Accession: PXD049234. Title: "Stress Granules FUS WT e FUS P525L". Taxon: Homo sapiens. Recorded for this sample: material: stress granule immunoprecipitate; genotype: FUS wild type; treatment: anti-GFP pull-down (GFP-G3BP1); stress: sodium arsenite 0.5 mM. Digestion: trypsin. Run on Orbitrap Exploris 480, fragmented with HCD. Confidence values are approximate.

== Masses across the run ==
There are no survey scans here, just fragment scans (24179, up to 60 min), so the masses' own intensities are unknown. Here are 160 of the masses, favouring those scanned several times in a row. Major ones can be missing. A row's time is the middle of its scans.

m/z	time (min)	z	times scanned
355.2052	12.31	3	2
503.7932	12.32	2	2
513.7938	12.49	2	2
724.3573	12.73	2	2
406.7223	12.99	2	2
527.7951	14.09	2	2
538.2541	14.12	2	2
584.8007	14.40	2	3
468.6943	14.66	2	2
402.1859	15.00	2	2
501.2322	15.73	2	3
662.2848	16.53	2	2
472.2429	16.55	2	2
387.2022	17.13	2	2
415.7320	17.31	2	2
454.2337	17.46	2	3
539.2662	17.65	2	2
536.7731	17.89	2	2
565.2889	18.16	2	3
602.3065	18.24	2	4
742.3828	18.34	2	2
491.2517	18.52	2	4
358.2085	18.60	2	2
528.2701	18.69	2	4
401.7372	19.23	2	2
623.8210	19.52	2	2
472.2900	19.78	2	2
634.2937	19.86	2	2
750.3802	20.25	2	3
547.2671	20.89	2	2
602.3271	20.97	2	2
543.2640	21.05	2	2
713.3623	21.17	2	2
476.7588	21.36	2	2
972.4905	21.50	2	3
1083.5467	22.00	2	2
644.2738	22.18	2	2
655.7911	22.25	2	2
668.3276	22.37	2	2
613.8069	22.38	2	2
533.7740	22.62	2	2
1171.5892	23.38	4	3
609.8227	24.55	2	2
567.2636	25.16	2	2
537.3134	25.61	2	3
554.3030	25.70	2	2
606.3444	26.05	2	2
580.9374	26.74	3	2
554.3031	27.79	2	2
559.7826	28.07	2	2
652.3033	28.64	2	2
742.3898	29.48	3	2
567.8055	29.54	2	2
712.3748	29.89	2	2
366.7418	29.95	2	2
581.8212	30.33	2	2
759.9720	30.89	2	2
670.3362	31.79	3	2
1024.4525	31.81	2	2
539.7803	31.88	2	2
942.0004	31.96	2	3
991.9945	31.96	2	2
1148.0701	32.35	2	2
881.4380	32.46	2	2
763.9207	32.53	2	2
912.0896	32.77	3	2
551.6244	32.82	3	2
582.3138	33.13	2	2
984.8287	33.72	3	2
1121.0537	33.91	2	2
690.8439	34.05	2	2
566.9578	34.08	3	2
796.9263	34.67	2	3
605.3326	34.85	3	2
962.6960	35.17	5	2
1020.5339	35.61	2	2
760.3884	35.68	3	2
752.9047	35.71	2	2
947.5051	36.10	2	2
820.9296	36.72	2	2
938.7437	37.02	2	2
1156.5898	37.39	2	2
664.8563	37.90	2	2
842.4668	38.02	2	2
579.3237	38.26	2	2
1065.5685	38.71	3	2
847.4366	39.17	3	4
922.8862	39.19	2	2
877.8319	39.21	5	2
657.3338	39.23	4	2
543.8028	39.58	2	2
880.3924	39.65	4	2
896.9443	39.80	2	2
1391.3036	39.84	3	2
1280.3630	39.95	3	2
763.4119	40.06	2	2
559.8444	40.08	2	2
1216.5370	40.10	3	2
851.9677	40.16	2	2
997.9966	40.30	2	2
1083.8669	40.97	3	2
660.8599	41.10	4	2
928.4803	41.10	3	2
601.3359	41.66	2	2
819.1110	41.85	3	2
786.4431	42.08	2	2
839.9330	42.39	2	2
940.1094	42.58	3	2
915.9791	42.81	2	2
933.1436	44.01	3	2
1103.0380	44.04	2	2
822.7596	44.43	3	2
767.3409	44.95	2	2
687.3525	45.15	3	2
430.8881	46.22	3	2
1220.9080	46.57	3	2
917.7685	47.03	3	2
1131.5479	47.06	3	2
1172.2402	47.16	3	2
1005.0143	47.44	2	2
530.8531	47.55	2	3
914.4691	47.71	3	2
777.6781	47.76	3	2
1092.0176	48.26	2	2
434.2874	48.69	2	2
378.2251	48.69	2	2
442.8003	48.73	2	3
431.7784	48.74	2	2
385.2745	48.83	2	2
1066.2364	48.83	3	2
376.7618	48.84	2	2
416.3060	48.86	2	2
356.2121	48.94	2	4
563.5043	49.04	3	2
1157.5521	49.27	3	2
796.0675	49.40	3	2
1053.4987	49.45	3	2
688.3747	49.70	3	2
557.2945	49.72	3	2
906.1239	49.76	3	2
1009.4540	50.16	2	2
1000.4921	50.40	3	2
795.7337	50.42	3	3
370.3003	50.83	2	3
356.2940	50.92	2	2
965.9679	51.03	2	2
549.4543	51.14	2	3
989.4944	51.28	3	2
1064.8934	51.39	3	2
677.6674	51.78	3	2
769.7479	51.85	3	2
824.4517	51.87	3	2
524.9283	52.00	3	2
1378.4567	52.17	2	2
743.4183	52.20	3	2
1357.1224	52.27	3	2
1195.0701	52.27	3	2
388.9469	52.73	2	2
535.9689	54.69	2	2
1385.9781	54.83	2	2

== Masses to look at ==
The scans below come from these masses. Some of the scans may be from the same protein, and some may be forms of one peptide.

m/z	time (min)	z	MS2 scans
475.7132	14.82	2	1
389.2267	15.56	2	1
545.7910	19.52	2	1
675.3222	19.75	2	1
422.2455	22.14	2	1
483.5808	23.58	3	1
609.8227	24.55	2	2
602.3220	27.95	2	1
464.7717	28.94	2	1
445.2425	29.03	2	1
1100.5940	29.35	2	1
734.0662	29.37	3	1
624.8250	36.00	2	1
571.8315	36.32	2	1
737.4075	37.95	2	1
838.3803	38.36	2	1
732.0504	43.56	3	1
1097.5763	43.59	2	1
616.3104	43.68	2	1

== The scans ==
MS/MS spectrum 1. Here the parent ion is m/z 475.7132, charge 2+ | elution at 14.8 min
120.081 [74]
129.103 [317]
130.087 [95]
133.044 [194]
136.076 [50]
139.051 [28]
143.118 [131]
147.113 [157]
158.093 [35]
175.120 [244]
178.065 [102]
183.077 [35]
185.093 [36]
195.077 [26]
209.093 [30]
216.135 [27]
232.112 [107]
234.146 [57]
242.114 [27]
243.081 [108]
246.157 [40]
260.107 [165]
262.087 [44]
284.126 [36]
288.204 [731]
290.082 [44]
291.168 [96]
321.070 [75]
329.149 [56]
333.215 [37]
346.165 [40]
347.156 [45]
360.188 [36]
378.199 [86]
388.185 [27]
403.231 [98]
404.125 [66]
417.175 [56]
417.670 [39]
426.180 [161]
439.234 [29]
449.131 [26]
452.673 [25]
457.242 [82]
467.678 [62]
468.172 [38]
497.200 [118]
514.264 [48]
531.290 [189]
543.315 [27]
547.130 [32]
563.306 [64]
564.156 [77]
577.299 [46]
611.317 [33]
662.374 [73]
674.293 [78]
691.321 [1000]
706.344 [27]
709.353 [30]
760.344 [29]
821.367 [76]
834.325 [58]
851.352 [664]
Putative IDs: {"VC(cam)C(cam)QDIR": "confident, 99%"}
Ion assignments: [(175.120, "y(1)"), (288.204, "y(2)"), (403.231, "y(3)"), (531.290, "y(4)"), (691.321, "y(5)"), (346.165, "y(5) 2+"), (851.352, "y(6)"), (426.180, "y(6) 2+"), (260.107, "b(2)"), (158.093, "y(1)-NH3"), (514.264, "y(4)-NH3"), (674.293, "y(5)-NH3"), (834.325, "y(6)-NH3"), (417.175, "y(6)-H2O 2+"), (417.670, "y(6)-NH3 2+"), (232.112, "a(2)"), (321.070, "int C(cam)C(cam)"), (404.125, "int C(cam)QD"), (449.131, "int C(cam)C(cam)Q"), (564.156, "int C(cam)C(cam)QD"), (133.044, "immonium C(cam)")]

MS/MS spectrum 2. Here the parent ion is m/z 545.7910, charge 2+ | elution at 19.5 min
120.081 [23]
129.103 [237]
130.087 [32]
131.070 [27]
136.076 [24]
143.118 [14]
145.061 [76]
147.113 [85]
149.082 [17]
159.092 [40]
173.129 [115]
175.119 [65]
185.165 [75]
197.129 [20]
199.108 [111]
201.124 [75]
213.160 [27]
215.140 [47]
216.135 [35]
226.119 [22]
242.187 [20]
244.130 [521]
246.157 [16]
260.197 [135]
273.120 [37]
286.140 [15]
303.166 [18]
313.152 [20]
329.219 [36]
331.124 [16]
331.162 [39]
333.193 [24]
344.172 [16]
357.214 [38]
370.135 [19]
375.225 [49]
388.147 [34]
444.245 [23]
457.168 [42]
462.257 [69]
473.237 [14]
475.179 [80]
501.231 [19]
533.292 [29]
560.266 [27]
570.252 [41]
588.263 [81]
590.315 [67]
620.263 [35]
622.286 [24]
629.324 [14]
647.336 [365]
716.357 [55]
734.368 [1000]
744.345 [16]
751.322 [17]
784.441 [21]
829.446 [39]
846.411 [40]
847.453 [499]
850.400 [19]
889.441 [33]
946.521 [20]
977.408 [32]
Putative IDs: {"SGVISGGASDLK": "confident, 99%"}
Ion assignments: [(147.113, "y(1)"), (260.197, "y(2)"), (375.225, "y(3)"), (462.257, "y(4)"), (533.292, "y(5)"), (590.315, "y(6)"), (647.336, "y(7)"), (734.368, "y(8)"), (847.453, "y(9)"), (946.521, "y(10)"), (145.061, "b(2)"), (244.130, "b(3)"), (357.214, "b(4)"), (444.245, "b(5)"), (629.324, "b(8)"), (716.357, "b(9)"), (129.103, "y(1)-H2O"), (130.087, "y(1)-NH3"), (242.187, "y(2)-H2O"), (829.446, "y(9)-H2O"), (226.119, "b(3)-H2O"), (216.135, "a(3)"), (329.219, "a(4)"), (173.129, "int IS-CO"), (185.165, "int VI-CO"), (201.124, "int IS"), (213.160, "int VI"), (273.120, "int SGGA"), (331.124, "int GASD")]

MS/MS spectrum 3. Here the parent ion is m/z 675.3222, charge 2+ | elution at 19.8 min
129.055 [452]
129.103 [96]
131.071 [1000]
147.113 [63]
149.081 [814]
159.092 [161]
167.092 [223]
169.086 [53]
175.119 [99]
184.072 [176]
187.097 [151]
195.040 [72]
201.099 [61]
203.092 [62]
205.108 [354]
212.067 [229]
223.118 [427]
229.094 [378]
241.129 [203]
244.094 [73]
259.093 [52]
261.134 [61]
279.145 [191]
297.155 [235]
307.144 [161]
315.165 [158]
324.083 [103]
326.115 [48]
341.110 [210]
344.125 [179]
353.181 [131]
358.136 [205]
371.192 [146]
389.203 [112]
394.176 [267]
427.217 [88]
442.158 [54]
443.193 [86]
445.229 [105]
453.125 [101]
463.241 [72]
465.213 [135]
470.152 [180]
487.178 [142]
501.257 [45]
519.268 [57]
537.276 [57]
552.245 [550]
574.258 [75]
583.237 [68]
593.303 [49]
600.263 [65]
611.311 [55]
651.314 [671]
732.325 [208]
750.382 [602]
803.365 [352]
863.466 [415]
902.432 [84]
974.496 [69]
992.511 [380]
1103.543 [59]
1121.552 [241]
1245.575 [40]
Putative IDs: {"NNEELVVSASC(cam)K": "confident, 99%"}
Ion assignments: [(147.113, "y(1)"), (307.144, "y(2)"), (394.176, "y(3)"), (465.213, "y(4)"), (552.245, "y(5)"), (651.314, "y(6)"), (750.382, "y(7)"), (863.466, "y(8)"), (992.511, "y(9)"), (1121.552, "y(10)"), (229.094, "b(2)"), (358.136, "b(3)"), (487.178, "b(4)"), (600.263, "b(5)"), (129.103, "y(1)-H2O"), (974.496, "y(9)-H2O"), (1103.543, "y(10)-H2O"), (212.067, "b(2)-NH3"), (341.110, "b(3)-NH3"), (470.152, "b(4)-NH3"), (583.237, "b(5)-NH3"), (201.099, "a(2)"), (244.094, "int NE"), (259.093, "int EE")]

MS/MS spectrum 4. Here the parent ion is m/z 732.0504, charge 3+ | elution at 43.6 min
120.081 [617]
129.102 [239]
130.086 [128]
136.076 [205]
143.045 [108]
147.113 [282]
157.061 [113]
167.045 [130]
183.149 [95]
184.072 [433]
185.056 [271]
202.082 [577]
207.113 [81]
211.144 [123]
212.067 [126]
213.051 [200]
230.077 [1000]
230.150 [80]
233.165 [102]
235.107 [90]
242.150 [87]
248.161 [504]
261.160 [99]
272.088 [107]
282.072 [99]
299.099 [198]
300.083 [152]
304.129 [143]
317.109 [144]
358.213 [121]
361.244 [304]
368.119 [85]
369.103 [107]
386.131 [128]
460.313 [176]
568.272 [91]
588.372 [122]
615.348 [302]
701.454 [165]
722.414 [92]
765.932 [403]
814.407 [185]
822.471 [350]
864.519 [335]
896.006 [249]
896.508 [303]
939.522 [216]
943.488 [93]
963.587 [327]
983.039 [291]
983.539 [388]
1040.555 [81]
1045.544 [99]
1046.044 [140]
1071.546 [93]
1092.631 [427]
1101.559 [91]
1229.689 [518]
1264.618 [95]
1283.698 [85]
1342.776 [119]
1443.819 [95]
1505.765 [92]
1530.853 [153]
Putative IDs: {"NDSSFLSTLHEVYLQVLTK": "confident, 99%"}
Ion assignments: [(147.113, "y(1)"), (248.161, "y(2)"), (361.244, "y(3)"), (460.313, "y(4)"), (588.372, "y(5)"), (701.454, "y(6)"), (864.519, "y(7)"), (963.587, "y(8)"), (1092.631, "y(9)"), (1229.689, "y(10)"), (615.348, "y(10) 2+"), (1342.776, "y(11)"), (1443.819, "y(12)"), (722.414, "y(12) 2+"), (1530.853, "y(13)"), (765.932, "y(13) 2+"), (822.471, "y(14) 2+"), (896.006, "y(15) 2+"), (939.522, "y(16) 2+"), (983.039, "y(17) 2+"), (1040.555, "y(18) 2+"), (230.077, "b(2)"), (317.109, "b(3)"), (129.102, "y(1)-H2O"), (130.086, "y(1)-NH3"), (230.150, "y(2)-H2O"), (212.067, "b(2)-H2O"), (213.051, "b(2)-NH3"), (299.099, "b(3)-H2O"), (300.083, "b(3)-NH3"), (386.131, "b(4)-H2O"), (202.082, "a(2)"), (207.113, "int SF-CO"), (233.165, "int FL-CO"), (235.107, "int SF"), (242.150, "int LQ"), (261.160, "int FL"), (120.081, "immonium F"), (136.076, "immonium Y"), (896.508, "y(15) 2+ M+1"), (983.539, "y(17) 2+ M+1")]

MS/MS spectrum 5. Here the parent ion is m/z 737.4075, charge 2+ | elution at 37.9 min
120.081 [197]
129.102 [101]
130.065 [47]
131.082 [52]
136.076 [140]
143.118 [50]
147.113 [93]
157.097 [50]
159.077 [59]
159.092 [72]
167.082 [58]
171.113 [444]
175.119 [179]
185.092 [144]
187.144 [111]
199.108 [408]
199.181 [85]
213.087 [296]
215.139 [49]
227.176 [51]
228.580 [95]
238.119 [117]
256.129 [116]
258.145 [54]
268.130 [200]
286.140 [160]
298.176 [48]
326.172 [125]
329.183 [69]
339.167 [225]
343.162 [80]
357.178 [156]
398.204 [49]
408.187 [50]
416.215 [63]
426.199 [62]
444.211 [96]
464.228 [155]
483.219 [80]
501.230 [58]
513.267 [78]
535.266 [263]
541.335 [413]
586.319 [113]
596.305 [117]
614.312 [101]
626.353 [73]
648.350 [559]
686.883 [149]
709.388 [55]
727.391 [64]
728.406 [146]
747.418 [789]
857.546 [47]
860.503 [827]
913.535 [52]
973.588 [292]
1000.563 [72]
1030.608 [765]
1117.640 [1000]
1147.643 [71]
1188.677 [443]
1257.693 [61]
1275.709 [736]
Putative IDs: {"TPSASGLLVLASAMR": "confident, 99%"}
Ion assignments: [(175.119, "y(1)"), (464.228, "y(4)"), (535.266, "y(5)"), (648.350, "y(6)"), (747.418, "y(7)"), (860.503, "y(8)"), (973.588, "y(9)"), (1030.608, "y(10)"), (1117.640, "y(11)"), (1188.677, "y(12)"), (1275.709, "y(13)"), (686.883, "y(14) 2+"), (199.108, "b(2)"), (286.140, "b(3)"), (357.178, "b(4)"), (444.211, "b(5)"), (501.230, "b(6)"), (614.312, "b(7)"), (1257.693, "y(13)-H2O"), (268.130, "b(3)-H2O"), (339.167, "b(4)-H2O"), (426.199, "b(5)-H2O"), (483.219, "b(6)-H2O"), (596.305, "b(7)-H2O"), (709.388, "b(8)-H2O"), (171.113, "a(2)"), (258.145, "a(3)"), (329.183, "a(4)"), (416.215, "a(5)"), (586.319, "a(7)"), (728.406, "precursor-H2O 2+"), (131.082, "int SA-CO"), (157.097, "int PS-CO"), (159.077, "int SA"), (167.082, "int PS-H2O"), (185.092, "int PS"), (199.181, "int LL-CO"), (227.176, "int LL"), (238.119, "int PSA-H2O"), (256.129, "int PSA"), (343.162, "int PSAS"), (513.267, "int PSASGL")]

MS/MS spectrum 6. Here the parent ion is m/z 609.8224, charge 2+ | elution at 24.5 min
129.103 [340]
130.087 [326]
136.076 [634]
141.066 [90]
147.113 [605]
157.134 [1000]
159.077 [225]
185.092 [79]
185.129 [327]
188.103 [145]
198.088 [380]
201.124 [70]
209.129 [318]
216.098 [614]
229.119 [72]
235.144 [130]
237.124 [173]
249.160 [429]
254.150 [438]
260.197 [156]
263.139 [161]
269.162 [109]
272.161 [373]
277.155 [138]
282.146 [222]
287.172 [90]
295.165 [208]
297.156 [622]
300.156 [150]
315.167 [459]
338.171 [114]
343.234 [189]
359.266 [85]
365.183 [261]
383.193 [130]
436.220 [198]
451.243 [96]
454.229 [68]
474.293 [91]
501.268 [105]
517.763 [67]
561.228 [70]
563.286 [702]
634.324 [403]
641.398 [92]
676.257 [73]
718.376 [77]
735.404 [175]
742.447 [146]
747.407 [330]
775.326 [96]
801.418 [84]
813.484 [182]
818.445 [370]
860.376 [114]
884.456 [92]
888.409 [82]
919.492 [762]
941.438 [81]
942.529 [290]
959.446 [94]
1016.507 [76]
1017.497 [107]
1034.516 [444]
Putative IDs: {"EVKC(cam)VEDVLK": "probable, 85%"}
Ion assignments: [(147.113, "y(1)"), (260.197, "y(2)"), (359.266, "y(3)"), (474.293, "y(4)"), (229.119, "b(2)"), (860.376, "b(7)"), (959.446, "b(8)"), (129.103, "y(1)-H2O"), (130.087, "y(1)-NH3"), (941.438, "b(8)-H2O"), (201.124, "a(2)")]

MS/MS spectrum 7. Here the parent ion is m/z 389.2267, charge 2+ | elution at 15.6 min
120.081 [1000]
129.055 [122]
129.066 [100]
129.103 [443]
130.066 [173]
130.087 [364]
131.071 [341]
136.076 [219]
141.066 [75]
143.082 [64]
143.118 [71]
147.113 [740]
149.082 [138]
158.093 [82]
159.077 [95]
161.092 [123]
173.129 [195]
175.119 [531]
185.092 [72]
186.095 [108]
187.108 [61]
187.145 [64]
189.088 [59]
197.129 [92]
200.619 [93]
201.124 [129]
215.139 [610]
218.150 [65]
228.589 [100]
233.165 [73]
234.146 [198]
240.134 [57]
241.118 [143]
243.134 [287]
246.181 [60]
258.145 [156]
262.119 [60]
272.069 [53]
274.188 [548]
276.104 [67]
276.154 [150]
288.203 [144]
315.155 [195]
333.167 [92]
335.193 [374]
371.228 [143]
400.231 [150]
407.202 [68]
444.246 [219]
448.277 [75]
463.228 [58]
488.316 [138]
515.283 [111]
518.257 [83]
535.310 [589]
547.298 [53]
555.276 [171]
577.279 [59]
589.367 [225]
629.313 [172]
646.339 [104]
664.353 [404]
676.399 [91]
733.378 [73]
Putative IDs: {"TSTVLTR": "possible, 40%", "TSTNKVK": "unlikely, 20%"}
Ion assignments, taking the likeliest candidate: [(175.119, "y(1)"), (488.316, "y(4)"), (589.367, "y(5)"), (676.399, "y(6)"), (189.088, "b(2)"), (158.093, "y(1)-NH3"), (161.092, "a(2)")]

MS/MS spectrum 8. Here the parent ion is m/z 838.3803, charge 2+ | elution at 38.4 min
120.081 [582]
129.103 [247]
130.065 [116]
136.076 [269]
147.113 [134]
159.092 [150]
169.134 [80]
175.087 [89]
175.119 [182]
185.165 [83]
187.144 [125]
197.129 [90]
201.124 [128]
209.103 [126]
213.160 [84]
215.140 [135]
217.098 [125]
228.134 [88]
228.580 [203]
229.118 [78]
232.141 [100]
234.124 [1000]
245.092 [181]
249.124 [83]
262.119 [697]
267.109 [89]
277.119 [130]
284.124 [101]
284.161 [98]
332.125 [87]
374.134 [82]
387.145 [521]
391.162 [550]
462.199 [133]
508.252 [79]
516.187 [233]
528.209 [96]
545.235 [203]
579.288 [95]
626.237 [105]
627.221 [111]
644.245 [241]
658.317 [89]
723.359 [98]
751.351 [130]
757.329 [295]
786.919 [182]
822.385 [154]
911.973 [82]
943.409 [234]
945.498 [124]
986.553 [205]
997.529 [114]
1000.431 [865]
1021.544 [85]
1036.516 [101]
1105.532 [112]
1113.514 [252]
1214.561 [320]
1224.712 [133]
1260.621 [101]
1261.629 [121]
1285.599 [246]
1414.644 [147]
Putative IDs: {"NFEATLGWLQEHAC(cam)": "confident, 99%"}
Ion assignments: [(387.145, "y(3)"), (516.187, "y(4)"), (644.245, "y(5)"), (757.329, "y(6)"), (943.409, "y(7)"), (1000.431, "y(8)"), (1113.514, "y(9)"), (1214.561, "y(10)"), (1285.599, "y(11)"), (1414.644, "y(12)"), (262.119, "b(2)"), (391.162, "b(3)"), (462.199, "b(4)"), (626.237, "y(5)-H2O"), (627.221, "y(5)-NH3"), (245.092, "b(2)-NH3"), (374.134, "b(3)-NH3"), (545.235, "b(5)-H2O"), (658.317, "b(6)-H2O"), (234.124, "a(2)"), (187.144, "int TL-CO"), (197.129, "int TL-H2O"), (209.103, "int HA"), (215.140, "int TL"), (249.124, "int FE-CO"), (267.109, "int EH"), (277.119, "int FE"), (508.252, "int LQEH"), (120.081, "immonium F"), (159.092, "immonium W")]

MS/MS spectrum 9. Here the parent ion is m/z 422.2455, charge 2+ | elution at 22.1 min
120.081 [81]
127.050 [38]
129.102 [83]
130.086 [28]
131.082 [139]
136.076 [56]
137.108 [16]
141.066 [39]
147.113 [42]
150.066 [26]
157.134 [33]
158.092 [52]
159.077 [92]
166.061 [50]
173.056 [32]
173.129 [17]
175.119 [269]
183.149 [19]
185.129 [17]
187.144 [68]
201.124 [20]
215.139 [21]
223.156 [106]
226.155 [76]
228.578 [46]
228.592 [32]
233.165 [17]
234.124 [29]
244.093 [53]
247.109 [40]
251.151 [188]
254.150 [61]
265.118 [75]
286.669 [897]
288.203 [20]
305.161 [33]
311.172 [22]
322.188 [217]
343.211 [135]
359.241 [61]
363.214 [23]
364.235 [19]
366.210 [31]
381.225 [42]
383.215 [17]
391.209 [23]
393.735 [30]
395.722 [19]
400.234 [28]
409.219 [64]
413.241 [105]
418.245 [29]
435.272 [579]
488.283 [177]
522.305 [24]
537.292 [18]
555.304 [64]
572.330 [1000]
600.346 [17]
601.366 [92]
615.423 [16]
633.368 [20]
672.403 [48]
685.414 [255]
Putative IDs: {"GTIHLFR": "probable, 90%"}
Ion assignments: [(175.119, "y(1)"), (322.188, "y(2)"), (435.272, "y(3)"), (572.330, "y(4)"), (286.669, "y(4) 2+"), (685.414, "y(5)"), (343.211, "y(5) 2+"), (393.735, "y(6) 2+"), (159.077, "b(2)"), (409.219, "b(4)"), (522.305, "b(5)"), (158.092, "y(1)-NH3"), (305.161, "y(2)-NH3"), (418.245, "y(3)-NH3"), (555.304, "y(4)-NH3"), (141.066, "b(2)-H2O"), (254.150, "b(3)-H2O"), (391.209, "b(4)-H2O"), (131.082, "a(2)"), (381.225, "a(4)"), (413.241, "precursor-H2O 2+"), (187.144, "int TI-CO"), (215.139, "int TI"), (223.156, "int IH-CO"), (251.151, "int IH"), (364.235, "int IHL"), (120.081, "immonium F")]

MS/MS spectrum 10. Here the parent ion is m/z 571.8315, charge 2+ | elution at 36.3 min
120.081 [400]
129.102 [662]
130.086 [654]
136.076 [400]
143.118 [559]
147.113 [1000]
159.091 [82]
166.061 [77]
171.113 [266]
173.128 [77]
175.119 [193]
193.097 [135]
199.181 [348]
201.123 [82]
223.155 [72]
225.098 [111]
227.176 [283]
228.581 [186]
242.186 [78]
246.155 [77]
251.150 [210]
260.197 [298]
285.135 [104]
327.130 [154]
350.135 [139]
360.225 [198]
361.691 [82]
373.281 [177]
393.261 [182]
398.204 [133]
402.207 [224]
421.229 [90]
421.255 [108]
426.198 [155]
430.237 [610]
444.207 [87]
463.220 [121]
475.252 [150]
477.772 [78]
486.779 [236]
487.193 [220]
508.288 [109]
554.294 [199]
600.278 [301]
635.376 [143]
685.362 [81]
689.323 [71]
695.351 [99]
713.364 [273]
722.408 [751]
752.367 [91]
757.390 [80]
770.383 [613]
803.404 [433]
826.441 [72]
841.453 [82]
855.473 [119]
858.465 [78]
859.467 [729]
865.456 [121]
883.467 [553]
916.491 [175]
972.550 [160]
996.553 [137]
Putative IDs: {"GLLHSFDLLK": "confident, 99%"}
Ion assignments: [(147.113, "y(1)"), (260.197, "y(2)"), (373.281, "y(3)"), (635.376, "y(5)"), (722.408, "y(6)"), (859.467, "y(7)"), (430.237, "y(7) 2+"), (972.550, "y(8)"), (486.779, "y(8) 2+"), (171.113, "b(2)"), (421.255, "b(4)"), (508.288, "b(5)"), (770.383, "b(7)"), (883.467, "b(8)"), (996.553, "b(9)"), (129.102, "y(1)-H2O"), (130.086, "y(1)-NH3"), (242.186, "y(2)-H2O"), (841.453, "y(7)-H2O"), (421.229, "y(7)-H2O 2+"), (477.772, "y(8)-H2O 2+"), (752.367, "b(7)-H2O"), (865.456, "b(8)-H2O"), (143.118, "a(2)"), (393.261, "a(4)"), (855.473, "a(8)"), (199.181, "int LL-CO"), (223.155, "int LH-CO"), (225.098, "int HS"), (227.176, "int LL"), (251.150, "int LH"), (350.135, "int SFD"), (463.220, "int SFDL"), (487.193, "int HSFD"), (120.081, "immonium F")]

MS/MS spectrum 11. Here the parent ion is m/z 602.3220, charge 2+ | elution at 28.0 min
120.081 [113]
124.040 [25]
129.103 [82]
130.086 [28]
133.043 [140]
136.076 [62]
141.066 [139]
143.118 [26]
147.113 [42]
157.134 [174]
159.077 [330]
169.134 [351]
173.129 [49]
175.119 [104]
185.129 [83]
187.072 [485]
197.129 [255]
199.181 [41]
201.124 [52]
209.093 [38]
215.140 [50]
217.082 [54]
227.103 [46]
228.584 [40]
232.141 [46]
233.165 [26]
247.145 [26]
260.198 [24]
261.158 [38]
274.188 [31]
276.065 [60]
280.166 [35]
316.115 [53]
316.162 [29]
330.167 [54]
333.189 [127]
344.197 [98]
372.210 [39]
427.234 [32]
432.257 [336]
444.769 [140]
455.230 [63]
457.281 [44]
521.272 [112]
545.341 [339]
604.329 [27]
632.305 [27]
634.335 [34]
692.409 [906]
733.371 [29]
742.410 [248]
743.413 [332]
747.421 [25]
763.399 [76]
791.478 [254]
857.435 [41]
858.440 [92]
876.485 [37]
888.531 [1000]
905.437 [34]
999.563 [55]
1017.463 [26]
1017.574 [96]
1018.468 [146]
Putative IDs: {"GEEPVFIVTGR": "confident, 99%"}
Ion assignments: [(175.119, "y(1)"), (232.141, "y(2)"), (333.189, "y(3)"), (432.257, "y(4)"), (545.341, "y(5)"), (692.409, "y(6)"), (791.478, "y(7)"), (888.531, "y(8)"), (444.769, "y(8) 2+"), (1017.574, "y(9)"), (187.072, "b(2)"), (316.115, "b(3)"), (316.162, "y(3)-NH3"), (999.563, "y(9)-H2O"), (159.077, "a(2)"), (169.134, "int PV-CO"), (173.129, "int VT-CO"), (197.129, "int PV"), (201.124, "int VT"), (209.093, "int EP-H2O"), (227.103, "int EP"), (233.165, "int FI-CO"), (247.145, "int VF"), (261.158, "int FI"), (344.197, "int PVF"), (457.281, "int PVFI"), (120.081, "immonium F")]

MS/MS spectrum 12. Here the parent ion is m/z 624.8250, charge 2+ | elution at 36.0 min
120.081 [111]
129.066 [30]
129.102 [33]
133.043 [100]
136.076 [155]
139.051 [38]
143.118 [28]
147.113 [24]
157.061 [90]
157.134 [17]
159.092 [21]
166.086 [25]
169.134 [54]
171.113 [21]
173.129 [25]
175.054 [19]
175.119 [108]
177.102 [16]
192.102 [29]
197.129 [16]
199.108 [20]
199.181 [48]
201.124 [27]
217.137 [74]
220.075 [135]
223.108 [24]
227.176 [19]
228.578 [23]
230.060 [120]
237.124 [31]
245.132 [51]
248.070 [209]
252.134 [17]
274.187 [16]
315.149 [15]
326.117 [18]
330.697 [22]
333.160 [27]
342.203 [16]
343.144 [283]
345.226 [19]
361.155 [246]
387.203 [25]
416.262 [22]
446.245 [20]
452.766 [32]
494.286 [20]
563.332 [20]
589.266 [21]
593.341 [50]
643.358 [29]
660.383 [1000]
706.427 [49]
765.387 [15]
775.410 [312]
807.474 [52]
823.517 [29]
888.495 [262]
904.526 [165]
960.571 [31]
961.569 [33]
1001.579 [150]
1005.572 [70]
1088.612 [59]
Putative IDs: {"C(cam)SLLDPFAAVR": "confident, 99%"}
Ion assignments: [(175.119, "y(1)"), (274.187, "y(2)"), (345.226, "y(3)"), (416.262, "y(4)"), (563.332, "y(5)"), (660.383, "y(6)"), (330.697, "y(6) 2+"), (775.410, "y(7)"), (888.495, "y(8)"), (1001.579, "y(9)"), (1088.612, "y(10)"), (248.070, "b(2)"), (361.155, "b(3)"), (589.266, "b(5)"), (643.358, "y(6)-NH3"), (230.060, "b(2)-H2O"), (343.144, "b(3)-H2O"), (133.043, "a(1)"), (220.075, "a(2)"), (333.160, "a(3)"), (143.118, "int AV-CO"), (171.113, "int AV"), (173.129, "int SL-CO"), (199.181, "int LL-CO"), (201.124, "int SL"), (227.176, "int LL"), (342.203, "int LLD"), (387.203, "int PFAA"), (120.081, "immonium F")]

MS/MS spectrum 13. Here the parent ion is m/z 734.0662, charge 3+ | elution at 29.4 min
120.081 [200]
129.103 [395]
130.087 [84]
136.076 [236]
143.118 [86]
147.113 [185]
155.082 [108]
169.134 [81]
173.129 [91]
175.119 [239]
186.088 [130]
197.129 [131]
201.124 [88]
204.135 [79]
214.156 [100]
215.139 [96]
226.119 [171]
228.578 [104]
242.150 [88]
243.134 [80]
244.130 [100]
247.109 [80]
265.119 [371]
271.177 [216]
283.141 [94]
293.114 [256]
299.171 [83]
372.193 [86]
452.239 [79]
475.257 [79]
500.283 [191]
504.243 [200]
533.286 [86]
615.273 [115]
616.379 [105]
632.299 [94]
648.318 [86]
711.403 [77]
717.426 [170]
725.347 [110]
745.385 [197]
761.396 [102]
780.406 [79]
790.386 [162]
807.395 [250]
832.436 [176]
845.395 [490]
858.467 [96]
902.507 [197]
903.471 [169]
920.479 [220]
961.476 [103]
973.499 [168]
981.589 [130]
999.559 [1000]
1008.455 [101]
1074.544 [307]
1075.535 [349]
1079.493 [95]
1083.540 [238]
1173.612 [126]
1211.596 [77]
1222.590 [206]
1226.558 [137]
Putative IDs: {"AGGLPGAAQGPPNLPGQTTIQVR": "probable, 90%"}
Ion assignments: [(175.119, "y(1)"), (616.379, "y(5)"), (717.426, "y(6)"), (902.507, "y(8)"), (999.559, "y(9)"), (500.283, "y(9) 2+"), (186.088, "b(3)"), (299.171, "b(4)"), (780.406, "b(10)"), (271.177, "a(4)"), (226.119, "int PGA"), (283.141, "int QGP")]

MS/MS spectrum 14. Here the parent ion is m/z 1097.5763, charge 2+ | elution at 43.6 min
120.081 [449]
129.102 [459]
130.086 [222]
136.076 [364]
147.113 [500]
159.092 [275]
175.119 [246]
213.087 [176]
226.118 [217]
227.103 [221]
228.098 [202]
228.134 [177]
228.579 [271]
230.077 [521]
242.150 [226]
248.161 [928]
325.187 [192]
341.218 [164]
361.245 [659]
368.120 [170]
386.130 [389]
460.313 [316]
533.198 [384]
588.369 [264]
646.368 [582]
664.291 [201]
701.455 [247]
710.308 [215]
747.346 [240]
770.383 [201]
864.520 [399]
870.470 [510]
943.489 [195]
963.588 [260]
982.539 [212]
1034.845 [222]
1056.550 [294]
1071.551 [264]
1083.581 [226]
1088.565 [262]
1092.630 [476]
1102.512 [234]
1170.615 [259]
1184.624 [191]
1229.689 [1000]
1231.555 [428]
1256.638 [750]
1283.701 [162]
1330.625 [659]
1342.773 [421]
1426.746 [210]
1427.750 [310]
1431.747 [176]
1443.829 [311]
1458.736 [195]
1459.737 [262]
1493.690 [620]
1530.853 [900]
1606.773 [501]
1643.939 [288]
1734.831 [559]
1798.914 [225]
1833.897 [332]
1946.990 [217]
Same neutral mass as scan 4, at another charge and at about the same time. The peaks in common include scan 4's y(6), y(7), y(8), y(9), y(10), y(11), y(12) and y(13).
Putative IDs: {"NDSSFLSTLHEVYLQVLTK": "confident, 99%"}
Ion assignments: [(147.113, "y(1)"), (248.161, "y(2)"), (361.245, "y(3)"), (460.313, "y(4)"), (588.369, "y(5)"), (701.455, "y(6)"), (864.520, "y(7)"), (963.588, "y(8)"), (1092.630, "y(9)"), (1229.689, "y(10)"), (1342.773, "y(11)"), (1443.829, "y(12)"), (1530.853, "y(13)"), (1643.939, "y(14)"), (230.077, "b(2)"), (664.291, "b(6)"), (1102.512, "b(10)"), (1231.555, "b(11)"), (1330.625, "b(12)"), (1493.690, "b(13)"), (747.346, "b(13) 2+"), (1606.773, "b(14)"), (1734.831, "b(15)"), (1833.897, "b(16)"), (1946.990, "b(17)"), (129.102, "y(1)-H2O"), (130.086, "y(1)-NH3"), (386.130, "b(4)-H2O"), (533.198, "b(5)-H2O"), (1088.565, "precursor-H2O 2+"), (228.134, "int QV"), (242.150, "int LQ"), (341.218, "int LQV"), (120.081, "immonium F"), (136.076, "immonium Y")]

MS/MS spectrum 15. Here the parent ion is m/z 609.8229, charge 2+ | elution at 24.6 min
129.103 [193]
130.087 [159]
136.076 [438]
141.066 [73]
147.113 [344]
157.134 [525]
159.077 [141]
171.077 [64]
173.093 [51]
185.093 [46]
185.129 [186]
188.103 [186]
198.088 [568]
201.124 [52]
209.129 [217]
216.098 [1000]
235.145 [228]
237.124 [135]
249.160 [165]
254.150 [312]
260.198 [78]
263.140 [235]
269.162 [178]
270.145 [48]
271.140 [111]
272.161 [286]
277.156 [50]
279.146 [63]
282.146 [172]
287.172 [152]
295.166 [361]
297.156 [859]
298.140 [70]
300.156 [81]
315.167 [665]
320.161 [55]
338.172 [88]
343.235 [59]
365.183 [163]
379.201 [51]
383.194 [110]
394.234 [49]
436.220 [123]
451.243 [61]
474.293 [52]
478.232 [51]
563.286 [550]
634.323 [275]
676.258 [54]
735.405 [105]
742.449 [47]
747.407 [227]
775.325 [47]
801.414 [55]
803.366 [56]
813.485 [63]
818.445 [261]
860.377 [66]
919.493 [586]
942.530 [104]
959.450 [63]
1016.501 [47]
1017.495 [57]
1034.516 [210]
The same precursor as scan 6 and at about the same time. Shared peaks include scan 6's b(7), b(8), y(1), y(2) and y(4).
Putative IDs: {"EVKC(cam)VEDVLK": "likely, 75%"}
Ion assignments: [(147.113, "y(1)"), (260.198, "y(2)"), (474.293, "y(4)"), (860.377, "b(7)"), (959.450, "b(8)"), (129.103, "y(1)-H2O"), (130.087, "y(1)-NH3"), (201.124, "a(2)")]

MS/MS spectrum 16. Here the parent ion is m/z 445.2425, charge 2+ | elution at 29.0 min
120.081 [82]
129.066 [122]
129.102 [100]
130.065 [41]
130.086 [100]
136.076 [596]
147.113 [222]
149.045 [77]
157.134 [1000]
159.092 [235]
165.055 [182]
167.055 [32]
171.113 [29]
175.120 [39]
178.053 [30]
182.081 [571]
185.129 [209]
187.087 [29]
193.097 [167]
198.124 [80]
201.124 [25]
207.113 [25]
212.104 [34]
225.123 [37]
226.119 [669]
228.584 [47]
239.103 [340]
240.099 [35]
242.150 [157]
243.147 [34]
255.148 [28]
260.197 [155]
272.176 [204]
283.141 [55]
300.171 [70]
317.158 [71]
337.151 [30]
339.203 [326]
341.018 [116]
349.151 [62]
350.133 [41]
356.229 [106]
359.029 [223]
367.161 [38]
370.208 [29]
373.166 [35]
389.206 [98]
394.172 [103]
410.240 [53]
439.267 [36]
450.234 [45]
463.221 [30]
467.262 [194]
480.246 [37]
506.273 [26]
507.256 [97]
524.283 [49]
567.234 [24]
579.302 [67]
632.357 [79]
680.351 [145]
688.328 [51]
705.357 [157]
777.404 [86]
Putative IDs: {"AIPQLQGY": "confident, 98%"}
Ion assignments: [(182.081, "y(1)"), (239.103, "y(2)"), (367.161, "y(3)"), (480.246, "y(4)"), (705.357, "y(6)"), (185.129, "b(2)"), (410.240, "b(4)"), (349.151, "y(3)-H2O"), (350.133, "y(3)-NH3"), (463.221, "y(4)-NH3"), (688.328, "y(6)-NH3"), (157.134, "a(2)"), (339.203, "int IPQ"), (370.208, "int QLQ"), (467.262, "int PQLQ"), (524.283, "int PQLQG"), (136.076, "immonium Y")]

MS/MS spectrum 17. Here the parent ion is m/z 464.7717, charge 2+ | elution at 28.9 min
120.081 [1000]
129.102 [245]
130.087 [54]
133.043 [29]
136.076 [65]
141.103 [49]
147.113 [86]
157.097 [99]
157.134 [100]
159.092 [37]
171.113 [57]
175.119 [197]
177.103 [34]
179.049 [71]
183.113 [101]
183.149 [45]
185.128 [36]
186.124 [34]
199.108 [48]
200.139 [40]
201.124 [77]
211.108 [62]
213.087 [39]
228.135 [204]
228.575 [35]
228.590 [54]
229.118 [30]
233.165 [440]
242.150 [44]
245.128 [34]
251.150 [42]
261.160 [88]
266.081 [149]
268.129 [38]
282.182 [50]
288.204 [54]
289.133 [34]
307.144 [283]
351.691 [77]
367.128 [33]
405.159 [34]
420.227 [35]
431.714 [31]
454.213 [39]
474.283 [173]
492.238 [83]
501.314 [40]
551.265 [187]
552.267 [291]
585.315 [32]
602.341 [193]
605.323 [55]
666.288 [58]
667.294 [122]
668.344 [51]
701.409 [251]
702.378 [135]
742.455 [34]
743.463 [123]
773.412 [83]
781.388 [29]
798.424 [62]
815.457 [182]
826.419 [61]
Putative IDs: {"LNVQWLR": "confident, 99%"}
Ion assignments: [(175.119, "y(1)"), (288.204, "y(2)"), (474.283, "y(3)"), (602.341, "y(4)"), (701.409, "y(5)"), (815.457, "y(6)"), (228.135, "b(2)"), (585.315, "y(4)-NH3"), (798.424, "y(6)-NH3"), (211.108, "b(2)-NH3"), (200.139, "a(2)"), (159.092, "immonium W")]

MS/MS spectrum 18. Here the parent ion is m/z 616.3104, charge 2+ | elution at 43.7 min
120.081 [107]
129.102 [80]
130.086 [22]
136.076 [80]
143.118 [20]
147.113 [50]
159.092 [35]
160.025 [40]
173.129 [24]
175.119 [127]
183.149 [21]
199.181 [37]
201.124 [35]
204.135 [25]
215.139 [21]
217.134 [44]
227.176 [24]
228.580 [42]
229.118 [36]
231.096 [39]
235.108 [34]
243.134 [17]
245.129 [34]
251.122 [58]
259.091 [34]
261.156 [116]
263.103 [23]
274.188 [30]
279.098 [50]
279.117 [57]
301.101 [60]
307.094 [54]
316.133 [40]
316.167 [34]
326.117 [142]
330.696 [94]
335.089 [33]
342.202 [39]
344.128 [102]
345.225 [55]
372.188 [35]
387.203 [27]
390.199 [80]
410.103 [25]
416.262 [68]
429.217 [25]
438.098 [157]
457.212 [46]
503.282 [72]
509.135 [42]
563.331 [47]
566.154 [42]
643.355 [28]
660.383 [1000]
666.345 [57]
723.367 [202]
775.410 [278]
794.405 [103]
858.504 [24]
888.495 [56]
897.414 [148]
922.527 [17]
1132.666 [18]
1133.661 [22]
Relative to scan 12, the neutral mass is about 17.03 Da lighter. Recurring here: that scan's y(2), y(3), y(4), y(5), y(6), y(6) 2+, y(7) and y(8). Shifted by that mass: scan 12's b(3) to 344.128.
Putative IDs: {"C(pyrocam)SLLDPFAAVR": "likely, 70%"}
Ion assignments: [(175.119, "y(1)"), (274.188, "y(2)"), (345.225, "y(3)"), (416.262, "y(4)"), (563.331, "y(5)"), (660.383, "y(6)"), (330.696, "y(6) 2+"), (775.410, "y(7)"), (888.495, "y(8)"), (344.128, "b(3)"), (457.212, "b(4)"), (643.355, "y(6)-NH3"), (326.117, "b(3)-H2O"), (316.133, "a(3)"), (429.217, "a(4)"), (173.129, "int SL-CO"), (199.181, "int LL-CO"), (201.124, "int SL"), (217.134, "int PF-CO"), (227.176, "int LL"), (229.118, "int LD"), (245.129, "int PF"), (316.167, "int PFA"), (342.202, "int LLD"), (387.203, "int PFAA"), (120.081, "immonium F")]

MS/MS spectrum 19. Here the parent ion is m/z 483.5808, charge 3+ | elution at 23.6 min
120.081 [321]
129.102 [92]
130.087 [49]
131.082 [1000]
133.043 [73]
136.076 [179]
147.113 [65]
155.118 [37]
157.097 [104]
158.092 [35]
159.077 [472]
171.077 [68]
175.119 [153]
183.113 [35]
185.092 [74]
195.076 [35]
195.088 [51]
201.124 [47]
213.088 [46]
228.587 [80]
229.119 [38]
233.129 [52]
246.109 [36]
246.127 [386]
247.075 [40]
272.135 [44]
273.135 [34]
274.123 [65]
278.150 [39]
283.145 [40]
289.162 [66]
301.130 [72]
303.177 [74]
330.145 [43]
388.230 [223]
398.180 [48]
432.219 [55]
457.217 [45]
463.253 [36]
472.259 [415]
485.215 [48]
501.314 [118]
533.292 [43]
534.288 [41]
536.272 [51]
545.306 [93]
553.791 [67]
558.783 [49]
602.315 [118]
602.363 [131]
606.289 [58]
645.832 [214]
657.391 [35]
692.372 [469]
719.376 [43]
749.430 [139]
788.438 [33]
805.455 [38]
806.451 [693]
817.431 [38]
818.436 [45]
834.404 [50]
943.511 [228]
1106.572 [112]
Putative IDs: {"SASPYHGFTIVNR": "confident, 99%"}
Ion assignments: [(175.119, "y(1)"), (289.162, "y(2)"), (388.230, "y(3)"), (501.314, "y(4)"), (602.363, "y(5)"), (749.430, "y(6)"), (806.451, "y(7)"), (943.511, "y(8)"), (472.259, "y(8) 2+"), (1106.572, "y(9)"), (553.791, "y(9) 2+"), (602.315, "y(10) 2+"), (645.832, "y(11) 2+"), (159.077, "b(2)"), (246.109, "b(3)"), (158.092, "y(1)-NH3"), (272.135, "y(2)-NH3"), (788.438, "y(7)-H2O"), (463.253, "y(8)-H2O 2+"), (131.082, "a(2)"), (157.097, "int SP-CO"), (185.092, "int SP"), (195.088, "int HG"), (273.135, "int YH-CO"), (301.130, "int YH"), (398.180, "int PYH"), (485.215, "int SPYH"), (120.081, "immonium F"), (136.076, "immonium Y")]

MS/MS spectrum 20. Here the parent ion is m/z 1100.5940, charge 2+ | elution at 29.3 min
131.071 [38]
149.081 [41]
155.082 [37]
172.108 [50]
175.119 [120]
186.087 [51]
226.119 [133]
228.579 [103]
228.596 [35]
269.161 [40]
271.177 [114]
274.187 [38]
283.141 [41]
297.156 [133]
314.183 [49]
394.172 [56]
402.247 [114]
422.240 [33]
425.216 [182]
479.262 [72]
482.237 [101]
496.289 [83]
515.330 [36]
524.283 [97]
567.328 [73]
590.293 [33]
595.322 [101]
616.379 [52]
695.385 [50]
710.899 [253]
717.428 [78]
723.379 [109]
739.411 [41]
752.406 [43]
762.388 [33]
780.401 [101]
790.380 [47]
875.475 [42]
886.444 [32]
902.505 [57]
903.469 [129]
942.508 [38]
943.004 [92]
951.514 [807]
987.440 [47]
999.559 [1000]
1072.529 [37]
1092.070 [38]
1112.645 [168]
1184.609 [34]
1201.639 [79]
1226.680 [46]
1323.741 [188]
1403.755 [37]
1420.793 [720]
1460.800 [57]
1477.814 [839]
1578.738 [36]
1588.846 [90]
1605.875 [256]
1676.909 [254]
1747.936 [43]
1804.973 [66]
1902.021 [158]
The same neutral mass as scan 13, at another charge and at about the same time. Recurring here: that scan's b(3), b(10), y(1), y(5), y(6), y(8) and y(9).
Putative IDs: {"AGGLPGAAQGPPNLPGQTTIQVR": "confident, 99%"}
Ion assignments: [(175.119, "y(1)"), (274.187, "y(2)"), (402.247, "y(3)"), (515.330, "y(4)"), (616.379, "y(5)"), (717.428, "y(6)"), (902.505, "y(8)"), (999.559, "y(9)"), (1112.645, "y(10)"), (1226.680, "y(11)"), (1323.741, "y(12)"), (1420.793, "y(13)"), (710.899, "y(13) 2+"), (1477.814, "y(14)"), (739.411, "y(14) 2+"), (1605.875, "y(15)"), (1676.909, "y(16)"), (1747.936, "y(17)"), (1804.973, "y(18)"), (1902.021, "y(19)"), (951.514, "y(19) 2+"), (186.087, "b(3)"), (524.283, "b(7)"), (595.322, "b(8)"), (723.379, "b(9)"), (780.401, "b(10)"), (1201.639, "b(14)"), (1403.755, "y(13)-NH3"), (1460.800, "y(14)-NH3"), (1588.846, "y(15)-NH3"), (942.508, "y(19)-H2O 2+"), (943.004, "y(19)-NH3 2+"), (762.388, "b(10)-H2O"), (1184.609, "b(14)-NH3"), (496.289, "a(7)"), (567.328, "a(8)"), (695.385, "a(9)"), (752.406, "a(10)"), (155.082, "int PG"), (226.119, "int PGA"), (283.141, "int QGP"), (297.156, "int PGAA"), (422.240, "int PPNL"), (425.216, "int PGAAQ"), (479.262, "int PNLPG"), (482.237, "int PGAAQG")]

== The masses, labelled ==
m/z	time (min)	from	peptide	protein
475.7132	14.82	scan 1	VC(cam)C(cam)QDIR	FTSJ3
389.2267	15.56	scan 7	TSTVLTR (only a guess)	-
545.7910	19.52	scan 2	SGVISGGASDLK	SMC1A
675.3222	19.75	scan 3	NNEELVVSASC(cam)K	ZNF512
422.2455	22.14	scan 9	GTIHLFR	-
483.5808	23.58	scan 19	SASPYHGFTIVNR	DCP1A
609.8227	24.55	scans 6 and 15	EVKC(cam)VEDVLK	KIF2A
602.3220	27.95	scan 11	GEEPVFIVTGR	MEX3D
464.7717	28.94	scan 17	LNVQWLR	ABCB1 (or a close relative)
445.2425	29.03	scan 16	AIPQLQGY	RPL6
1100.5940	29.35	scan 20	AGGLPGAAQGPPNLPGQTTIQVR	MEX3D
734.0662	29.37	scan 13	AGGLPGAAQGPPNLPGQTTIQVR	MEX3D
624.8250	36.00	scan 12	C(cam)SLLDPFAAVR	DNAAF5
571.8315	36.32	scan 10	GLLHSFDLLK	EIF2A
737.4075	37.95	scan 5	TPSASGLLVLASAMR	DNAAF5
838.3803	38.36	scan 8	NFEATLGWLQEHAC(cam)	LARS1
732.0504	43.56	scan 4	NDSSFLSTLHEVYLQVLTK	DCP1A
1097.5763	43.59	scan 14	NDSSFLSTLHEVYLQVLTK	DCP1A
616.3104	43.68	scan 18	C(pyrocam)SLLDPFAAVR (uncertain)	DNAAF5, if the peptide is right

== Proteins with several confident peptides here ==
- Scans 4, 14 and 19: 2 peptides of mRNA-decapping enzyme 1A (DCP1A, Q9NPI6). These scans cover residues 60-72 and 557-575 of its 582 residues.
- Scans 5 and 12: 2 peptides of Dynein axonemal assembly factor 5 (DNAAF5, Q86Y56). These scans cover residues 173-183 and 447-461 of its 855 residues. Scan 18 may belong here too.
- Scans 11, 13 and 20: 2 peptides of RNA-binding protein MEX3D (MEX3D, Q86XN8). These scans cover residues 219-229 and 257-279 of its 651 residues.